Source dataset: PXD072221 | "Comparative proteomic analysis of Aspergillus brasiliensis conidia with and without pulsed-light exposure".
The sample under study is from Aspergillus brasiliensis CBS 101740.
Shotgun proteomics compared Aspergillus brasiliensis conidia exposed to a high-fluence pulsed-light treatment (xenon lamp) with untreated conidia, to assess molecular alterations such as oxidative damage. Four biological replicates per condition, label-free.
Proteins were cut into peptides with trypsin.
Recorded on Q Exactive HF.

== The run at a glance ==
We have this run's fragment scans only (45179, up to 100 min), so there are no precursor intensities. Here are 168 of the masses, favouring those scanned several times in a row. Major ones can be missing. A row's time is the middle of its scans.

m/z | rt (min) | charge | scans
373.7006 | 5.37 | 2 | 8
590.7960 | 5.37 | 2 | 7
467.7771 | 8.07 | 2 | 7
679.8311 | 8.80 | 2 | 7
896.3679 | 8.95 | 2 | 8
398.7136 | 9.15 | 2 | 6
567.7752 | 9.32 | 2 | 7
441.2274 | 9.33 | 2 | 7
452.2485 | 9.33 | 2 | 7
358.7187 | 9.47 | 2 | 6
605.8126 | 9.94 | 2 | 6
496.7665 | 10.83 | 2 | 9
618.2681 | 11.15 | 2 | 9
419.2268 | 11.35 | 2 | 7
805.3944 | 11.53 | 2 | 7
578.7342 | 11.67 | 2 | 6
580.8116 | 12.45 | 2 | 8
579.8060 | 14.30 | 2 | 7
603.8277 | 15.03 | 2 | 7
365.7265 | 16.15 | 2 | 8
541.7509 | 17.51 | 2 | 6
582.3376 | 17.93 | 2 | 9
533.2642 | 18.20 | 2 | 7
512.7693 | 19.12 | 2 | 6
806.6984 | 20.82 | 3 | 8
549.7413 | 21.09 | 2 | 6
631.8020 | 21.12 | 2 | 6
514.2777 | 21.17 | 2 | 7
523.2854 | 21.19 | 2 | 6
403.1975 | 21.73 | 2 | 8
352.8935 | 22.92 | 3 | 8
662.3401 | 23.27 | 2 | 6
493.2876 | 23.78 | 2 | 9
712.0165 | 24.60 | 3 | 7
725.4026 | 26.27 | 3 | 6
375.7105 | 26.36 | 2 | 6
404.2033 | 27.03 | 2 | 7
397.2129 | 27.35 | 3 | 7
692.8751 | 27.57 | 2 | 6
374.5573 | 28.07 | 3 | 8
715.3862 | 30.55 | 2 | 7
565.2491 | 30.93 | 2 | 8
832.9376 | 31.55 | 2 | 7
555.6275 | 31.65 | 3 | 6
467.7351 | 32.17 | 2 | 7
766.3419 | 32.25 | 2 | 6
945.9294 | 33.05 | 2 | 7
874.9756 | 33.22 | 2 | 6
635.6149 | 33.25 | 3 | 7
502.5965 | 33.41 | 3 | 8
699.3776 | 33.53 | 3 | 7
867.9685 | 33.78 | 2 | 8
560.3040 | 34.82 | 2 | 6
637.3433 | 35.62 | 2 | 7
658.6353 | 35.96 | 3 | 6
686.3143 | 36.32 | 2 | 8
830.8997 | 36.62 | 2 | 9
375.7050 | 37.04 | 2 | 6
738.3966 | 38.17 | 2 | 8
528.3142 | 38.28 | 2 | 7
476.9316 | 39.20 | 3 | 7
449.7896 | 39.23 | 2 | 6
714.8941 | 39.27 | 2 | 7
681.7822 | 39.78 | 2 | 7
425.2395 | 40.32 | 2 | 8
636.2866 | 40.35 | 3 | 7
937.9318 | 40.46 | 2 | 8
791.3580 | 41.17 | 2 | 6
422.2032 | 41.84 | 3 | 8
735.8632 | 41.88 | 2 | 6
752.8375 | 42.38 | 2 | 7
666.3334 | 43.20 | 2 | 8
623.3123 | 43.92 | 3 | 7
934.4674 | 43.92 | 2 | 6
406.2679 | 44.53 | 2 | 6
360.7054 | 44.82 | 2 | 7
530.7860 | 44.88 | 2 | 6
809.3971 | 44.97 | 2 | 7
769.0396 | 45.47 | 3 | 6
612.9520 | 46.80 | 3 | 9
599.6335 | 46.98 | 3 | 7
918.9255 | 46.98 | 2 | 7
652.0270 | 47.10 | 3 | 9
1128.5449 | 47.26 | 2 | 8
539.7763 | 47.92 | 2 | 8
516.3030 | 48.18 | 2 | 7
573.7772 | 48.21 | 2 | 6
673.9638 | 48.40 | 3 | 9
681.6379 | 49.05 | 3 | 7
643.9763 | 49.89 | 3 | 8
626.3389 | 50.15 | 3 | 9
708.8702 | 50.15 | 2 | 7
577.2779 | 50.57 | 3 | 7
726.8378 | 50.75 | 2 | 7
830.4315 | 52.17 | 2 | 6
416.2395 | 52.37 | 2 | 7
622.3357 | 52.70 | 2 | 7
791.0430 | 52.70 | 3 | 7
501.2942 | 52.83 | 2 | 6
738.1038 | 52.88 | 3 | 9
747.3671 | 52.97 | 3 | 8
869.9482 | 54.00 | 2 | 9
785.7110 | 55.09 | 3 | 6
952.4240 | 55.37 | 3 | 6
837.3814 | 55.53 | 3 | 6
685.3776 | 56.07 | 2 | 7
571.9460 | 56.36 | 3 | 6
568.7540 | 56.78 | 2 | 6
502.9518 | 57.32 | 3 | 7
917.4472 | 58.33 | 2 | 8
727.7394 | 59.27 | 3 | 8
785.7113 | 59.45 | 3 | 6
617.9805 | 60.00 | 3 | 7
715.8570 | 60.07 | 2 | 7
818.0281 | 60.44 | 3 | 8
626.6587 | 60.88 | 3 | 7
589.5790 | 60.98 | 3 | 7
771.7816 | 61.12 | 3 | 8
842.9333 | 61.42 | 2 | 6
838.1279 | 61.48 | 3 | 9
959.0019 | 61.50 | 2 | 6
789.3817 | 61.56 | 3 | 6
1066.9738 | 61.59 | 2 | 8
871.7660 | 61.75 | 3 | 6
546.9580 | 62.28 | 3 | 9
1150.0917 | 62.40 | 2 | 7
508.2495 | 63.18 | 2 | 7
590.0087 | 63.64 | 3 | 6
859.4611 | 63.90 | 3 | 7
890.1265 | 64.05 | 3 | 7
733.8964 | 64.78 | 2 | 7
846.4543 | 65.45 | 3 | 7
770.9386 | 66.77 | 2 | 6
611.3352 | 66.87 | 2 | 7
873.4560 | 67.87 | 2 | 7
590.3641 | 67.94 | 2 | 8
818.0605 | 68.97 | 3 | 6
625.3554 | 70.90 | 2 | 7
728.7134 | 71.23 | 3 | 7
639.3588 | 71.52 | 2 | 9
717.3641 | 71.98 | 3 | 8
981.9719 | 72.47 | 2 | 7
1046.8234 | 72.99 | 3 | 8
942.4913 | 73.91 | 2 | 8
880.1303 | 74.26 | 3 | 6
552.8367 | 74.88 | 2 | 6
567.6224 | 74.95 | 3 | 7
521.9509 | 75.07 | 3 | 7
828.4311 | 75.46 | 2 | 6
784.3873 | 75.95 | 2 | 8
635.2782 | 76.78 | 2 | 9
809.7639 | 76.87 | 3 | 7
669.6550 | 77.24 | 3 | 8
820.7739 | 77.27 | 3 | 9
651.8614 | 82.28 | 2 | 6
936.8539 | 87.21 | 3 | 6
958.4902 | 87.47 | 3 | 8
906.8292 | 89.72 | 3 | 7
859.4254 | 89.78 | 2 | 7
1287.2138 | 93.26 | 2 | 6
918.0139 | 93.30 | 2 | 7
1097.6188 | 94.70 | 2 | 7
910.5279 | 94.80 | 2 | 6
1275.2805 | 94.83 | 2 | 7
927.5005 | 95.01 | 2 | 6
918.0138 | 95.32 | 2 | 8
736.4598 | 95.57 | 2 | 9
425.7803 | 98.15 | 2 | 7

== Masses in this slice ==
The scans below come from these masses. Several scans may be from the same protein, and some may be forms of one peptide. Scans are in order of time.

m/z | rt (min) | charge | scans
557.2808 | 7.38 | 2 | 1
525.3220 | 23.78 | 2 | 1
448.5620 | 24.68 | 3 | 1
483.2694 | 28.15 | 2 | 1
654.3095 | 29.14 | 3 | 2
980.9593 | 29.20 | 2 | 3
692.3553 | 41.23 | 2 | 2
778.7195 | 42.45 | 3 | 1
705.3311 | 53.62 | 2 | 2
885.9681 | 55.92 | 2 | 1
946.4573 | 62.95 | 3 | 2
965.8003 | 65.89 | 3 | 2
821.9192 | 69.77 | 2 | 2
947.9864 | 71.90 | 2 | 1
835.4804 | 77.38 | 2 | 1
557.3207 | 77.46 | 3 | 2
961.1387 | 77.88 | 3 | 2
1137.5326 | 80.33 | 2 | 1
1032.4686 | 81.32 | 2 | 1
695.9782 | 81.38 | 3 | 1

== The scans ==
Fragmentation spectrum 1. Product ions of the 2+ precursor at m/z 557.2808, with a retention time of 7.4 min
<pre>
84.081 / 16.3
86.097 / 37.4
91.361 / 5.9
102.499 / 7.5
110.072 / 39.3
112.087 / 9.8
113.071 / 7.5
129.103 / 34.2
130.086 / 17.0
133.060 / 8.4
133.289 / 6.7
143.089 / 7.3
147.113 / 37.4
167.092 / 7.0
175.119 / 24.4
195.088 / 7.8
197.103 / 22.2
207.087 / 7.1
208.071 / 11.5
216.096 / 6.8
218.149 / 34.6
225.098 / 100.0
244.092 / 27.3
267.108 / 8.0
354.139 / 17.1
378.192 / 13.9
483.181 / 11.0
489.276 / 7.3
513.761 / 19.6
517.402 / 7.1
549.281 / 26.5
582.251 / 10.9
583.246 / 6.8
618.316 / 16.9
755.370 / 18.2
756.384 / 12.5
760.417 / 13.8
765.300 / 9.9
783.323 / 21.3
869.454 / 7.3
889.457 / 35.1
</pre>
Match: SHEEVSNIAK
Estimated confidence: 0.99
Identified fragments: {"225.098": "b2", "110.072": "imm(H)", "147.113": "y1", "86.097": "imm(L/I)", "889.457": "y8", "218.149": "y2", "129.103": "y1-H2O", "197.103": "a2", "783.323": "b7", "513.761": "y9^2", "354.139": "b3", "130.086": "y1-NH3", "84.081": "imm(K-NH3)", "760.417": "y7", "483.181": "b4", "582.251": "b5", "267.108": "HE internal", "207.087": "b2-H2O"}

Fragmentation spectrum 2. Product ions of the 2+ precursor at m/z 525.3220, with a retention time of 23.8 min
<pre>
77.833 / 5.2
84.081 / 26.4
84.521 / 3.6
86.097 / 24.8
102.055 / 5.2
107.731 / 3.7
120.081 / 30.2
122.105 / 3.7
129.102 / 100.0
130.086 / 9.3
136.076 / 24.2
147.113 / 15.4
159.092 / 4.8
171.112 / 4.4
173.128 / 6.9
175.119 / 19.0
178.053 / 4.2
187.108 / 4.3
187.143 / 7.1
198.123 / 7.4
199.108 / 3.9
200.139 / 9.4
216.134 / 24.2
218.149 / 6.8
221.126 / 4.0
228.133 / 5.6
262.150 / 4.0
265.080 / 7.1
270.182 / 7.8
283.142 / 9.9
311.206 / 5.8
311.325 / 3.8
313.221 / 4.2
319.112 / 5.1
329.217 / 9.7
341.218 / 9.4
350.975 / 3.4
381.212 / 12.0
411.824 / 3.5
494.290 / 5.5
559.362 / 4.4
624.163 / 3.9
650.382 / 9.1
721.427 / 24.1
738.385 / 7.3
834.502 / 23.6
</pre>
Match: SKLAGVLYAK
Estimated confidence: 0.99
Identified fragments: {"129.102": "y1-H2O", "84.081": "imm(K-NH3)", "86.097": "imm(L/I)", "136.076": "imm(Y)", "216.134": "b2", "721.427": "y7", "834.502": "y8", "147.113": "y1", "381.212": "y3", "329.217": "b3", "200.139": "y2-H2O", "341.218": "LAGV internal", "130.086": "y1-NH3", "650.382": "y6", "270.182": "GVL internal", "198.123": "b2-H2O", "218.149": "y2", "311.206": "b3-H2O", "228.133": "AGV internal", "494.290": "y4", "313.221": "KLA internal", "199.108": "b2-NH3"}

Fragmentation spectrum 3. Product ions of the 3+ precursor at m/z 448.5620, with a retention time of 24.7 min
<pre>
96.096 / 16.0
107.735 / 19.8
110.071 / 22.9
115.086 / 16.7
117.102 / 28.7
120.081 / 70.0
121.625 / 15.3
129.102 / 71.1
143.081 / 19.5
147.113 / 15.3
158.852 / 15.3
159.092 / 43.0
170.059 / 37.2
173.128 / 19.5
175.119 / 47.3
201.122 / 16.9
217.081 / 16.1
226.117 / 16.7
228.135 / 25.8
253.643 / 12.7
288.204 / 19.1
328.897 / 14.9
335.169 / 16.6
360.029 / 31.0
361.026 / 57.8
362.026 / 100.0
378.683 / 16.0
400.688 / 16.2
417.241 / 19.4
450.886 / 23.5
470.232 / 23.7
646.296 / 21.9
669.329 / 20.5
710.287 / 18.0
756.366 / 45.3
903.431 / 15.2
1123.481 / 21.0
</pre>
Match: VQAAAFSHDELR
Estimated confidence: 0.99
Identified fragments: {"120.081": "imm(F)", "175.119": "y1", "756.366": "y6", "228.135": "b2", "110.071": "imm(H)", "669.329": "y5", "417.241": "y3", "288.204": "y2", "335.169": "y5^2", "378.683": "y6^2", "903.431": "y7"}

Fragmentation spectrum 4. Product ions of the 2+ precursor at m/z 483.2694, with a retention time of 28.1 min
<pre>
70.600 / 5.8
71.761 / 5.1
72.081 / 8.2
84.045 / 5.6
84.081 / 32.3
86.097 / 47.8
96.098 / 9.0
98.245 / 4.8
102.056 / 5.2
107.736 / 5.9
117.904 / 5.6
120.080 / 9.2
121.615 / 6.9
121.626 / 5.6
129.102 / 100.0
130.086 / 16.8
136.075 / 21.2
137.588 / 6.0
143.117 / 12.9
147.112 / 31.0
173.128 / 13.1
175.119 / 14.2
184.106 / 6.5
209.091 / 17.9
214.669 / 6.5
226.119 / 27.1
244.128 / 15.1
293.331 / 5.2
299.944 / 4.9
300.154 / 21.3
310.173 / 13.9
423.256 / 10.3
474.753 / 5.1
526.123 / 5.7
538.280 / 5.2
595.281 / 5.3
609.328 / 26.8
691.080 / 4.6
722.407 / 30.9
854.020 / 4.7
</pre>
Match: DKLADLYK
Estimated confidence: 0.99
Identified fragments: {"129.102": "y1-H2O", "86.097": "imm(L/I)", "84.081": "imm(K-NH3)", "147.112": "y1", "722.407": "y6", "226.119": "b2-H2O", "609.328": "y5", "300.154": "LAD internal", "136.075": "imm(Y)", "130.086": "y1-NH3", "244.128": "b2", "310.173": "y2", "423.256": "y3", "538.280": "y4", "474.753": "parent-NH3^2"}

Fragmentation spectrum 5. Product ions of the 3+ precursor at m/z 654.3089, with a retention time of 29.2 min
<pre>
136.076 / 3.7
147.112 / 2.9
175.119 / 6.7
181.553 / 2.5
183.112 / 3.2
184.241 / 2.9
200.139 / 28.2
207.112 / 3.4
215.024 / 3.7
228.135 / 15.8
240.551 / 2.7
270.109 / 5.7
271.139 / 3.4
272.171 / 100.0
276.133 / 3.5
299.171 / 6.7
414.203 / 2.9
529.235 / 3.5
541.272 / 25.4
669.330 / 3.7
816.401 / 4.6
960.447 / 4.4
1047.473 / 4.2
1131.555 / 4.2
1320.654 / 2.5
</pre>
Match: NIASQGGQASSGSFQPGDPR
Estimated confidence: 0.90
Identified fragments: {"272.171": "y2", "200.139": "a2", "541.272": "y5", "228.135": "b2", "175.119": "y1", "299.171": "b3", "270.109": "PGD internal", "816.401": "y7", "960.447": "y9", "669.330": "y6", "276.133": "FQ internal", "271.139": "y5^2"}

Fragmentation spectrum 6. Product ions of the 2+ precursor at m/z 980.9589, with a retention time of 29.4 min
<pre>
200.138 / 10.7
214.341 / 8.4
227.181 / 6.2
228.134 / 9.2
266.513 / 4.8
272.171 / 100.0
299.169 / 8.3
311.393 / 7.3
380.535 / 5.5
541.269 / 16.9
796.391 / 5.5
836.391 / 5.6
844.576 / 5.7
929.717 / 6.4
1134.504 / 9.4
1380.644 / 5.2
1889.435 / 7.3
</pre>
Same neutral mass as scan 5, in a different charge state and at about the same time. Shared peaks include that scan's b2, b3, y2 and y5.
Match: NIASQGGQASSGSFQPGDPR
Estimated confidence: 0.90
Identified fragments: {"272.171": "y2", "541.269": "y5", "200.138": "a2", "1134.504": "y11", "228.134": "b2", "299.169": "b3"}

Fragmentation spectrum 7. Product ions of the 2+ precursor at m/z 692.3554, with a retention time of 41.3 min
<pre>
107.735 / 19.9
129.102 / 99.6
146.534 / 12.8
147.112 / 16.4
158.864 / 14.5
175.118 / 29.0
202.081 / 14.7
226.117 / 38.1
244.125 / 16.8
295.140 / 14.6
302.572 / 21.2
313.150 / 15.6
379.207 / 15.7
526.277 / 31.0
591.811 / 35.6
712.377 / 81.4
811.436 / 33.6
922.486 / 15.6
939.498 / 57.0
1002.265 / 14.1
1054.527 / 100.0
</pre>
Match: SNKDQVSVFGFR
Estimated confidence: 0.99
Identified fragments: {"1054.527": "y9", "712.377": "y6", "939.498": "y8", "591.811": "y10^2", "811.436": "y7", "526.277": "y4", "175.118": "y1", "244.125": "KD internal", "379.207": "y3", "313.150": "b3-NH3", "202.081": "b2"}

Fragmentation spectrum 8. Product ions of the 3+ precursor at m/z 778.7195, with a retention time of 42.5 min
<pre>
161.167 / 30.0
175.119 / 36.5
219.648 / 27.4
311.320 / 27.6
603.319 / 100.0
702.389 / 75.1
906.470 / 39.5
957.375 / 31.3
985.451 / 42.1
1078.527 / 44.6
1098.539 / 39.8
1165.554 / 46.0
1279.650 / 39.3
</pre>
Match: GLGLRQDGTAEASGDGFVGQATAR
Estimated confidence: 0.90
Identified fragments: {"603.319": "y6", "702.389": "y7", "1165.554": "y12", "1078.527": "y11", "1098.539": "b11", "906.470": "y9", "175.119": "y1"}

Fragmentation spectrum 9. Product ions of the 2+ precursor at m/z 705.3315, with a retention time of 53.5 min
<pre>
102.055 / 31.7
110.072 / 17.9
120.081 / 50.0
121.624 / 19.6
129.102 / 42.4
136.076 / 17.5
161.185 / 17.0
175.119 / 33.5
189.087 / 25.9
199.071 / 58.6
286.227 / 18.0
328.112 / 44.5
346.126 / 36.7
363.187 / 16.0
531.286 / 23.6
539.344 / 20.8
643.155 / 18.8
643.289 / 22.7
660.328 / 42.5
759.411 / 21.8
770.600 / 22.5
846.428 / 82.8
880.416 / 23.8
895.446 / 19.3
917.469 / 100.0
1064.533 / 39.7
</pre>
Match: DTEFASVEELNR
Estimated confidence: 0.99
Identified fragments: {"917.469": "y8", "846.428": "y7", "199.071": "b2-H2O", "120.081": "imm(F)", "328.112": "b3-H2O", "660.328": "y5", "1064.533": "y9", "346.126": "b3", "175.119": "y1", "102.055": "imm(E)", "189.087": "a2", "531.286": "y4", "759.411": "y6"}

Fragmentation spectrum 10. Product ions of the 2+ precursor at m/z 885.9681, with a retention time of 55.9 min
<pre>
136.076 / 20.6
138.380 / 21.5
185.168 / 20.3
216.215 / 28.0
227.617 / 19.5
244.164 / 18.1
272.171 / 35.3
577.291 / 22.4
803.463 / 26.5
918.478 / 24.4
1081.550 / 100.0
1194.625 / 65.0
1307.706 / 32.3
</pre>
Match: STGFALIYDSQEALKK
Estimated confidence: 0.90
Identified fragments: {"1081.550": "y9", "1194.625": "y10", "1307.706": "y11", "803.463": "y7", "918.478": "y8", "577.291": "b6", "136.076": "imm(Y)"}

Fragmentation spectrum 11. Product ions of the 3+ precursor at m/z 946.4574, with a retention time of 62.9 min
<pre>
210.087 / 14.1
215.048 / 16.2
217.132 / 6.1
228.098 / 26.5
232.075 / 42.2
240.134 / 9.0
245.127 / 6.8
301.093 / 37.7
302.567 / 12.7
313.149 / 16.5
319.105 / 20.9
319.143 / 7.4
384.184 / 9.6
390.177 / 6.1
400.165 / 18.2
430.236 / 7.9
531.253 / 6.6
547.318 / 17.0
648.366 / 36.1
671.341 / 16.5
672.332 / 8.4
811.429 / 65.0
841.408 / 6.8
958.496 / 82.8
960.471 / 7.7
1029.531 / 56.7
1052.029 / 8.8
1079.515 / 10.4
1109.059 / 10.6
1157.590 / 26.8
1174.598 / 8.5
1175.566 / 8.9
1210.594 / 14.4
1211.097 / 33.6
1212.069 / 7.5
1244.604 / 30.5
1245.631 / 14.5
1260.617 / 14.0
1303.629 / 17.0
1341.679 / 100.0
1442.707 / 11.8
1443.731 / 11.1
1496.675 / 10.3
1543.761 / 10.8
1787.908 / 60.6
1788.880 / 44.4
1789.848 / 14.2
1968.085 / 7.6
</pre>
Match: no confident match

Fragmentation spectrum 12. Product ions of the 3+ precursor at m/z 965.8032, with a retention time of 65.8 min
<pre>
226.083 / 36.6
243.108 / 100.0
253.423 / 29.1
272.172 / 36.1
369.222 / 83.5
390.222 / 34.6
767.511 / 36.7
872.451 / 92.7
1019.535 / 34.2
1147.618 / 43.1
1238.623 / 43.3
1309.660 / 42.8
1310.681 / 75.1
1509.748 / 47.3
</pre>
Match: NQFQGAVSTM(ox)YAATVATEGGQFIHPPR at M+1
Estimated confidence: 0.60
Identified fragments: {"243.108": "b2", "369.222": "y3", "1238.623": "y11", "1309.660": "y12", "226.083": "b2-NH3", "272.172": "y2"}

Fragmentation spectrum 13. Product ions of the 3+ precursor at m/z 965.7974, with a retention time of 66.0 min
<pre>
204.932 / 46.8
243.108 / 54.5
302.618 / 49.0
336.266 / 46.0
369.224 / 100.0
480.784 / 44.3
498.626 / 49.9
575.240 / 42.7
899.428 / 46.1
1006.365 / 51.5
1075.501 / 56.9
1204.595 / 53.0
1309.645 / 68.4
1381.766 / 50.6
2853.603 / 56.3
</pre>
Match: NQFQGAVSTM(ox)YAATVATEGGQFIHPPR at M+1
Estimated confidence: 0.30
Not ruled out: NQFQ(deam)GAVSTM(ox)YAATVATEGGQFIHPPR [0.25]
The extra dalton could be deamidation or an isotope peak.
Identified fragments (top candidate): {"369.224": "y3", "1309.645": "y12", "1075.501": "y20^2", "243.108": "b2"}

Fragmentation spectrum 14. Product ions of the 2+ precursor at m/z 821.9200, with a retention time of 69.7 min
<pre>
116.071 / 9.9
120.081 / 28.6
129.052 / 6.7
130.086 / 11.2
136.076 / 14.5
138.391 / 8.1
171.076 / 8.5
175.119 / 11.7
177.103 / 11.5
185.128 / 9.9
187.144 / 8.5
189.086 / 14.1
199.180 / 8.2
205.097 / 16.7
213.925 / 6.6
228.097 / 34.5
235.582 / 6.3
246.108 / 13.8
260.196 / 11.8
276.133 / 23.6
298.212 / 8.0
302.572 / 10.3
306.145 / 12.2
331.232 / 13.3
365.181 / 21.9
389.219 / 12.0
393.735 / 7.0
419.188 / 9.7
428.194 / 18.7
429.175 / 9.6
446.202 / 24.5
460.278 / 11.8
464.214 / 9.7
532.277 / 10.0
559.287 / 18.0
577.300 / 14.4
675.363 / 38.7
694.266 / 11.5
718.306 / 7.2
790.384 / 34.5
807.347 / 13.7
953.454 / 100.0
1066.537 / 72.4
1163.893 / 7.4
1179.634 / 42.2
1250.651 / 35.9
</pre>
Compared with scan 10, this peptide measures about 128.10 Da lighter. Shared peaks include scan 10's b6. Moved by the same mass: that scan's y7 to 675.363 (y6 here), y8 to 790.384 (y7 here), y9 to 953.454 (y8 here), y10 to 1066.537 (y9 here), y11 to 1179.634 (y10 here).
Match: STGFALIYDSQEALK
Estimated confidence: 0.99
Identified fragments: {"953.454": "y8", "1066.537": "y9", "1179.634": "y10", "675.363": "y6", "1250.651": "y11", "228.097": "b3-H2O", "790.384": "y7", "120.081": "imm(F)", "446.202": "b5-H2O", "276.133": "GFA internal", "559.287": "b6-H2O", "205.097": "GF internal", "136.076": "imm(Y)", "577.300": "b6", "189.086": "b2", "246.108": "b3", "331.232": "y3", "306.145": "TGF internal", "389.219": "GFAL internal", "460.278": "y4", "260.196": "y2", "177.103": "GF-CO internal", "130.086": "y1-NH3", "185.128": "AL internal", "464.214": "b5", "171.076": "b2-H2O", "298.212": "ALI internal"}

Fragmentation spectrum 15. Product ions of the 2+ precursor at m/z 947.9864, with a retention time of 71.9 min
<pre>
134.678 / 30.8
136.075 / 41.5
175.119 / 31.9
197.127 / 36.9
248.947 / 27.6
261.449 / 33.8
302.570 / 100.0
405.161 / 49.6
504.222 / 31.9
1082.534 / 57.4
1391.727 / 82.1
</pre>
Match: VPFC(cam)PIVGSEIYSAEVK
Estimated confidence: 0.60
Identified fragments: {"1391.727": "y13", "1082.534": "y10", "405.161": "PFC(cam) internal", "136.075": "imm(Y)", "197.127": "b2", "504.222": "b4"}

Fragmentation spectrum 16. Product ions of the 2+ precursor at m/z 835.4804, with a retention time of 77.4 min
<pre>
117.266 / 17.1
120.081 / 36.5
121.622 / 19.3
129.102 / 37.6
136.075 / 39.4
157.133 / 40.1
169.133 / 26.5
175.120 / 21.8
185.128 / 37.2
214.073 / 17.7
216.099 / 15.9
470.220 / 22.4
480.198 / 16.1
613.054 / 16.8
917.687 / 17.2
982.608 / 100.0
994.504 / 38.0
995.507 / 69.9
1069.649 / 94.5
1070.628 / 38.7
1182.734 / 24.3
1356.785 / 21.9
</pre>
Match: ALESSISPIVILASNR
Estimated confidence: 0.90
Identified fragments: {"982.608": "y9", "1069.649": "y10", "157.133": "a2", "185.128": "b2", "1182.734": "y11", "470.220": "b5-H2O", "1356.785": "y13", "175.120": "y1"}

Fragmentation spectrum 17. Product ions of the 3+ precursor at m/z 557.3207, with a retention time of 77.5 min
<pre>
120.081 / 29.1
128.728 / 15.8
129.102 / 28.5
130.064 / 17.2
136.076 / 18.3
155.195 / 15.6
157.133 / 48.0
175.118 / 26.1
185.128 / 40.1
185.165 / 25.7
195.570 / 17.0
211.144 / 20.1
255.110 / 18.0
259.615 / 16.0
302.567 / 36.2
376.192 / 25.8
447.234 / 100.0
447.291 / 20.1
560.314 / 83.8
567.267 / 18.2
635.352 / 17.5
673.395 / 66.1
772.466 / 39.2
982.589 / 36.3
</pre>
Match: ALESSISPIVILASNR
Estimated confidence: 0.99
Identified fragments: {"447.234": "y4", "560.314": "y5", "673.395": "y6", "157.133": "a2", "185.128": "b2", "772.466": "y7", "175.118": "y1", "376.192": "y3", "211.144": "PI internal"}

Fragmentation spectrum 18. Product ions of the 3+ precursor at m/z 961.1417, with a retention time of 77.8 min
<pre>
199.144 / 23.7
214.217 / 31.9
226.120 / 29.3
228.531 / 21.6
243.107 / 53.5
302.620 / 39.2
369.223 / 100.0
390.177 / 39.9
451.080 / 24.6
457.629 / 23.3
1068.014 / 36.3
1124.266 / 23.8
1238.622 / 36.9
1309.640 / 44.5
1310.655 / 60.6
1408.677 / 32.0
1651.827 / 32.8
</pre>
Match: NQFQGAVSTMYAATVATEGGQFIHPPR at M+3
Estimated confidence: 0.60
Identified fragments: {"369.223": "y3", "1310.655": "y12+i", "243.107": "b2", "1309.640": "y12", "390.177": "b3", "1238.622": "y11", "1651.827": "y16"}

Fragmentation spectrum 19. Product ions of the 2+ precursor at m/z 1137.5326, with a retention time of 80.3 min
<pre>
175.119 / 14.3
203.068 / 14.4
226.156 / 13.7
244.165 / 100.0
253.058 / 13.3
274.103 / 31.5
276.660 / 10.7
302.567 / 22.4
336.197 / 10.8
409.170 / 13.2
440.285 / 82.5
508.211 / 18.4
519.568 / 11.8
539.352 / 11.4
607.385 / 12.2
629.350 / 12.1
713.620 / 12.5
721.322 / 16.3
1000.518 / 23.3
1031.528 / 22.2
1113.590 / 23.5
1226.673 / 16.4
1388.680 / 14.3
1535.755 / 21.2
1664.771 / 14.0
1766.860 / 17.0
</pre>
Match: SDAYATEFDLEAEEYVPVPK at M+1
Estimated confidence: 0.90
Identified fragments: {"244.165": "y2", "440.285": "y4", "274.103": "b3", "1031.528": "y9", "1535.755": "y13", "508.211": "b5", "203.068": "b2", "1388.680": "y12", "226.156": "y2-H2O", "539.352": "y5"}

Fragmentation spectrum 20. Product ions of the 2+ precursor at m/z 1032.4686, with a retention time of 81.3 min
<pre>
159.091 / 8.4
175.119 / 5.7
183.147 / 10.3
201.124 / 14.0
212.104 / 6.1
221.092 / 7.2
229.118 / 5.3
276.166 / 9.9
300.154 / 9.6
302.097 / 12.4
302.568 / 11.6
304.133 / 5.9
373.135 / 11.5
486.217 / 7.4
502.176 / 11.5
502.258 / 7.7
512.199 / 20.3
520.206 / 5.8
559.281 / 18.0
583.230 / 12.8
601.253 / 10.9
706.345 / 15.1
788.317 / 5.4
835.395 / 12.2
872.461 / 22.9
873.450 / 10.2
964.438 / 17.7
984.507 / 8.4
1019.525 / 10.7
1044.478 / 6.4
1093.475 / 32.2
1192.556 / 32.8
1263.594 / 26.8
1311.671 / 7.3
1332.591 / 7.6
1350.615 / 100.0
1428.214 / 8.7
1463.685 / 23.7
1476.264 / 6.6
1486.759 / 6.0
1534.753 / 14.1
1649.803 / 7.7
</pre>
Match: EVADDAISAVEEEFGPETR
Estimated confidence: 0.90
Identified fragments: {"1350.615": "y12", "1192.556": "y10", "1093.475": "y9", "1263.594": "y11", "1463.685": "y13", "512.199": "b5-H2O", "559.281": "y5", "964.438": "y8", "706.345": "y6", "1534.753": "y14", "201.124": "a2", "583.230": "b6-H2O", "302.097": "ADD internal", "835.395": "y7", "373.135": "ADDA internal", "601.253": "b6", "276.166": "y2", "300.154": "b3", "502.258": "y4", "1332.591": "y12-H2O", "175.119": "y1", "229.118": "b2"}

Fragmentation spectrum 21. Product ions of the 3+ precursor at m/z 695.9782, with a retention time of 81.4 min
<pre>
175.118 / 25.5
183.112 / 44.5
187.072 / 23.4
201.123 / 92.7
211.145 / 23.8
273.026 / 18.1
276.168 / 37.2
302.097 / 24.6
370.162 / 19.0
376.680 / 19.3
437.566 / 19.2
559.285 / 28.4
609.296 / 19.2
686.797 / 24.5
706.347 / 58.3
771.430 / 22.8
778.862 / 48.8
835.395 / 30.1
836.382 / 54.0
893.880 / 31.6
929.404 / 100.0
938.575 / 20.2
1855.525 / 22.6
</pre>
Relative to scan 20, the neutral mass is about 21.99 Da heavier. Recurring here: that scan's y1, y2, y5, y6 and y7.
Match: EVADDAISAVEEEFGPETR plus a sodium ion in place of a proton (+21.982 Da), site not determined
Estimated confidence: 0.90
Identified fragments: {"929.404": "y17^2", "201.123": "a2", "706.347": "y6", "836.382": "y15^2", "778.862": "y14^2", "276.168": "y2", "893.880": "y16^2", "835.395": "y7", "559.285": "y5", "175.118": "y1", "302.097": "ADD internal", "686.797": "y12^2", "187.072": "AD internal"}

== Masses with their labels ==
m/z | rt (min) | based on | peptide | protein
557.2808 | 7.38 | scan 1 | SHEEVSNIAK | Conidiation-specific protein 10 (A0A1L9USE4)
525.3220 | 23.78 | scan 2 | SKLAGVLYAK | Retinol dehydrogenase 12 (A0A1L9U648)
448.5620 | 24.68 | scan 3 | VQAAAFSHDELR | Phosphatidate phosphatase APP1 catalytic domain-containing protein (A0A1L9UGA2)
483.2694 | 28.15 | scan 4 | DKLADLYK | 40S ribosomal protein S24 (A0A1L9U4J4)
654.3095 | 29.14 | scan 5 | NIASQGGQASSGSFQPGDPR | Conidiation-specific protein 10 (A0A1L9USE4)
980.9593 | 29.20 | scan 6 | NIASQGGQASSGSFQPGDPR | Conidiation-specific protein 10 (A0A1L9USE4)
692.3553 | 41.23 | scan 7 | SNKDQVSVFGFR | 40S ribosomal protein S24 (A0A1L9U4J4)
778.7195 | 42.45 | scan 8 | GLGLRQDGTAEASGDGFVGQATAR | RuvB-like helicase (A0A1L9UH03)
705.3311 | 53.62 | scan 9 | DTEFASVEELNR | Retinol dehydrogenase 12 (A0A1L9U648)
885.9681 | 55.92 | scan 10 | STGFALIYDSQEALKK | 40S ribosomal protein S24 (A0A1L9U4J4)
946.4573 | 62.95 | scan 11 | unknown | -
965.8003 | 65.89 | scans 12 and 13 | NQFQGAVSTM(ox)YAATVATEGGQFIHPPR at M+1 (uncertain) | Retinol dehydrogenase 12 (A0A1L9U648), if the peptide is right
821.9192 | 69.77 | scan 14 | STGFALIYDSQEALK | 40S ribosomal protein S24 (A0A1L9U4J4)
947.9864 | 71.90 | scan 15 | VPFC(cam)PIVGSEIYSAEVK (uncertain) | RuvB-like helicase (A0A1L9UH03), if the peptide is right
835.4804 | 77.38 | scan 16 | ALESSISPIVILASNR | RuvB-like helicase (A0A1L9UH03)
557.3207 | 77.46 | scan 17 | ALESSISPIVILASNR | RuvB-like helicase (A0A1L9UH03)
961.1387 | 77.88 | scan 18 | NQFQGAVSTMYAATVATEGGQFIHPPR at M+3 (uncertain) | Retinol dehydrogenase 12 (A0A1L9U648), if the peptide is right
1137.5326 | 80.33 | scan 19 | SDAYATEFDLEAEEYVPVPK at M+1 | RuvB-like helicase (A0A1L9UH03)
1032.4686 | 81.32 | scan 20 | EVADDAISAVEEEFGPETR | Retinol dehydrogenase 12 (A0A1L9U648)
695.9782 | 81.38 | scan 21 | EVADDAISAVEEEFGPETR and a sodium ion in place of a proton (+21.982 Da), position not fixed by the fragments | Retinol dehydrogenase 12 (A0A1L9U648)

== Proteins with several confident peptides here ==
- Scans 1, 5 and 6: 2 peptides of Conidiation-specific protein 10 (ASPBRDRAFT_39626, A0A1L9USE4). These scans cover residues 14-23 and 44-63 of its 87 residues.
- Scans 2, 9, 20 and 21: 3 peptides of Retinol dehydrogenase 12 (ASPBRDRAFT_162852, A0A1L9U648). These scans cover residues 70-88, 188-199 and 210-219 of its 342 residues. Scans 12, 13 and 18 may belong here too.
- Scans 4, 7, 10 and 14: 4 peptides of 40S ribosomal protein S24 (ASPBRDRAFT_48888, A0A1L9U4J4). These scans cover residues 17-36 and 44-59 of its 107 residues.
- Scans 8, 16, 17 and 19: 3 peptides of RuvB-like helicase (ASPBRDRAFT_30720, A0A1L9UH03). These scans cover residues 24-47, 207-226 and 319-334 of its 458 residues. Scan 15 may belong here too.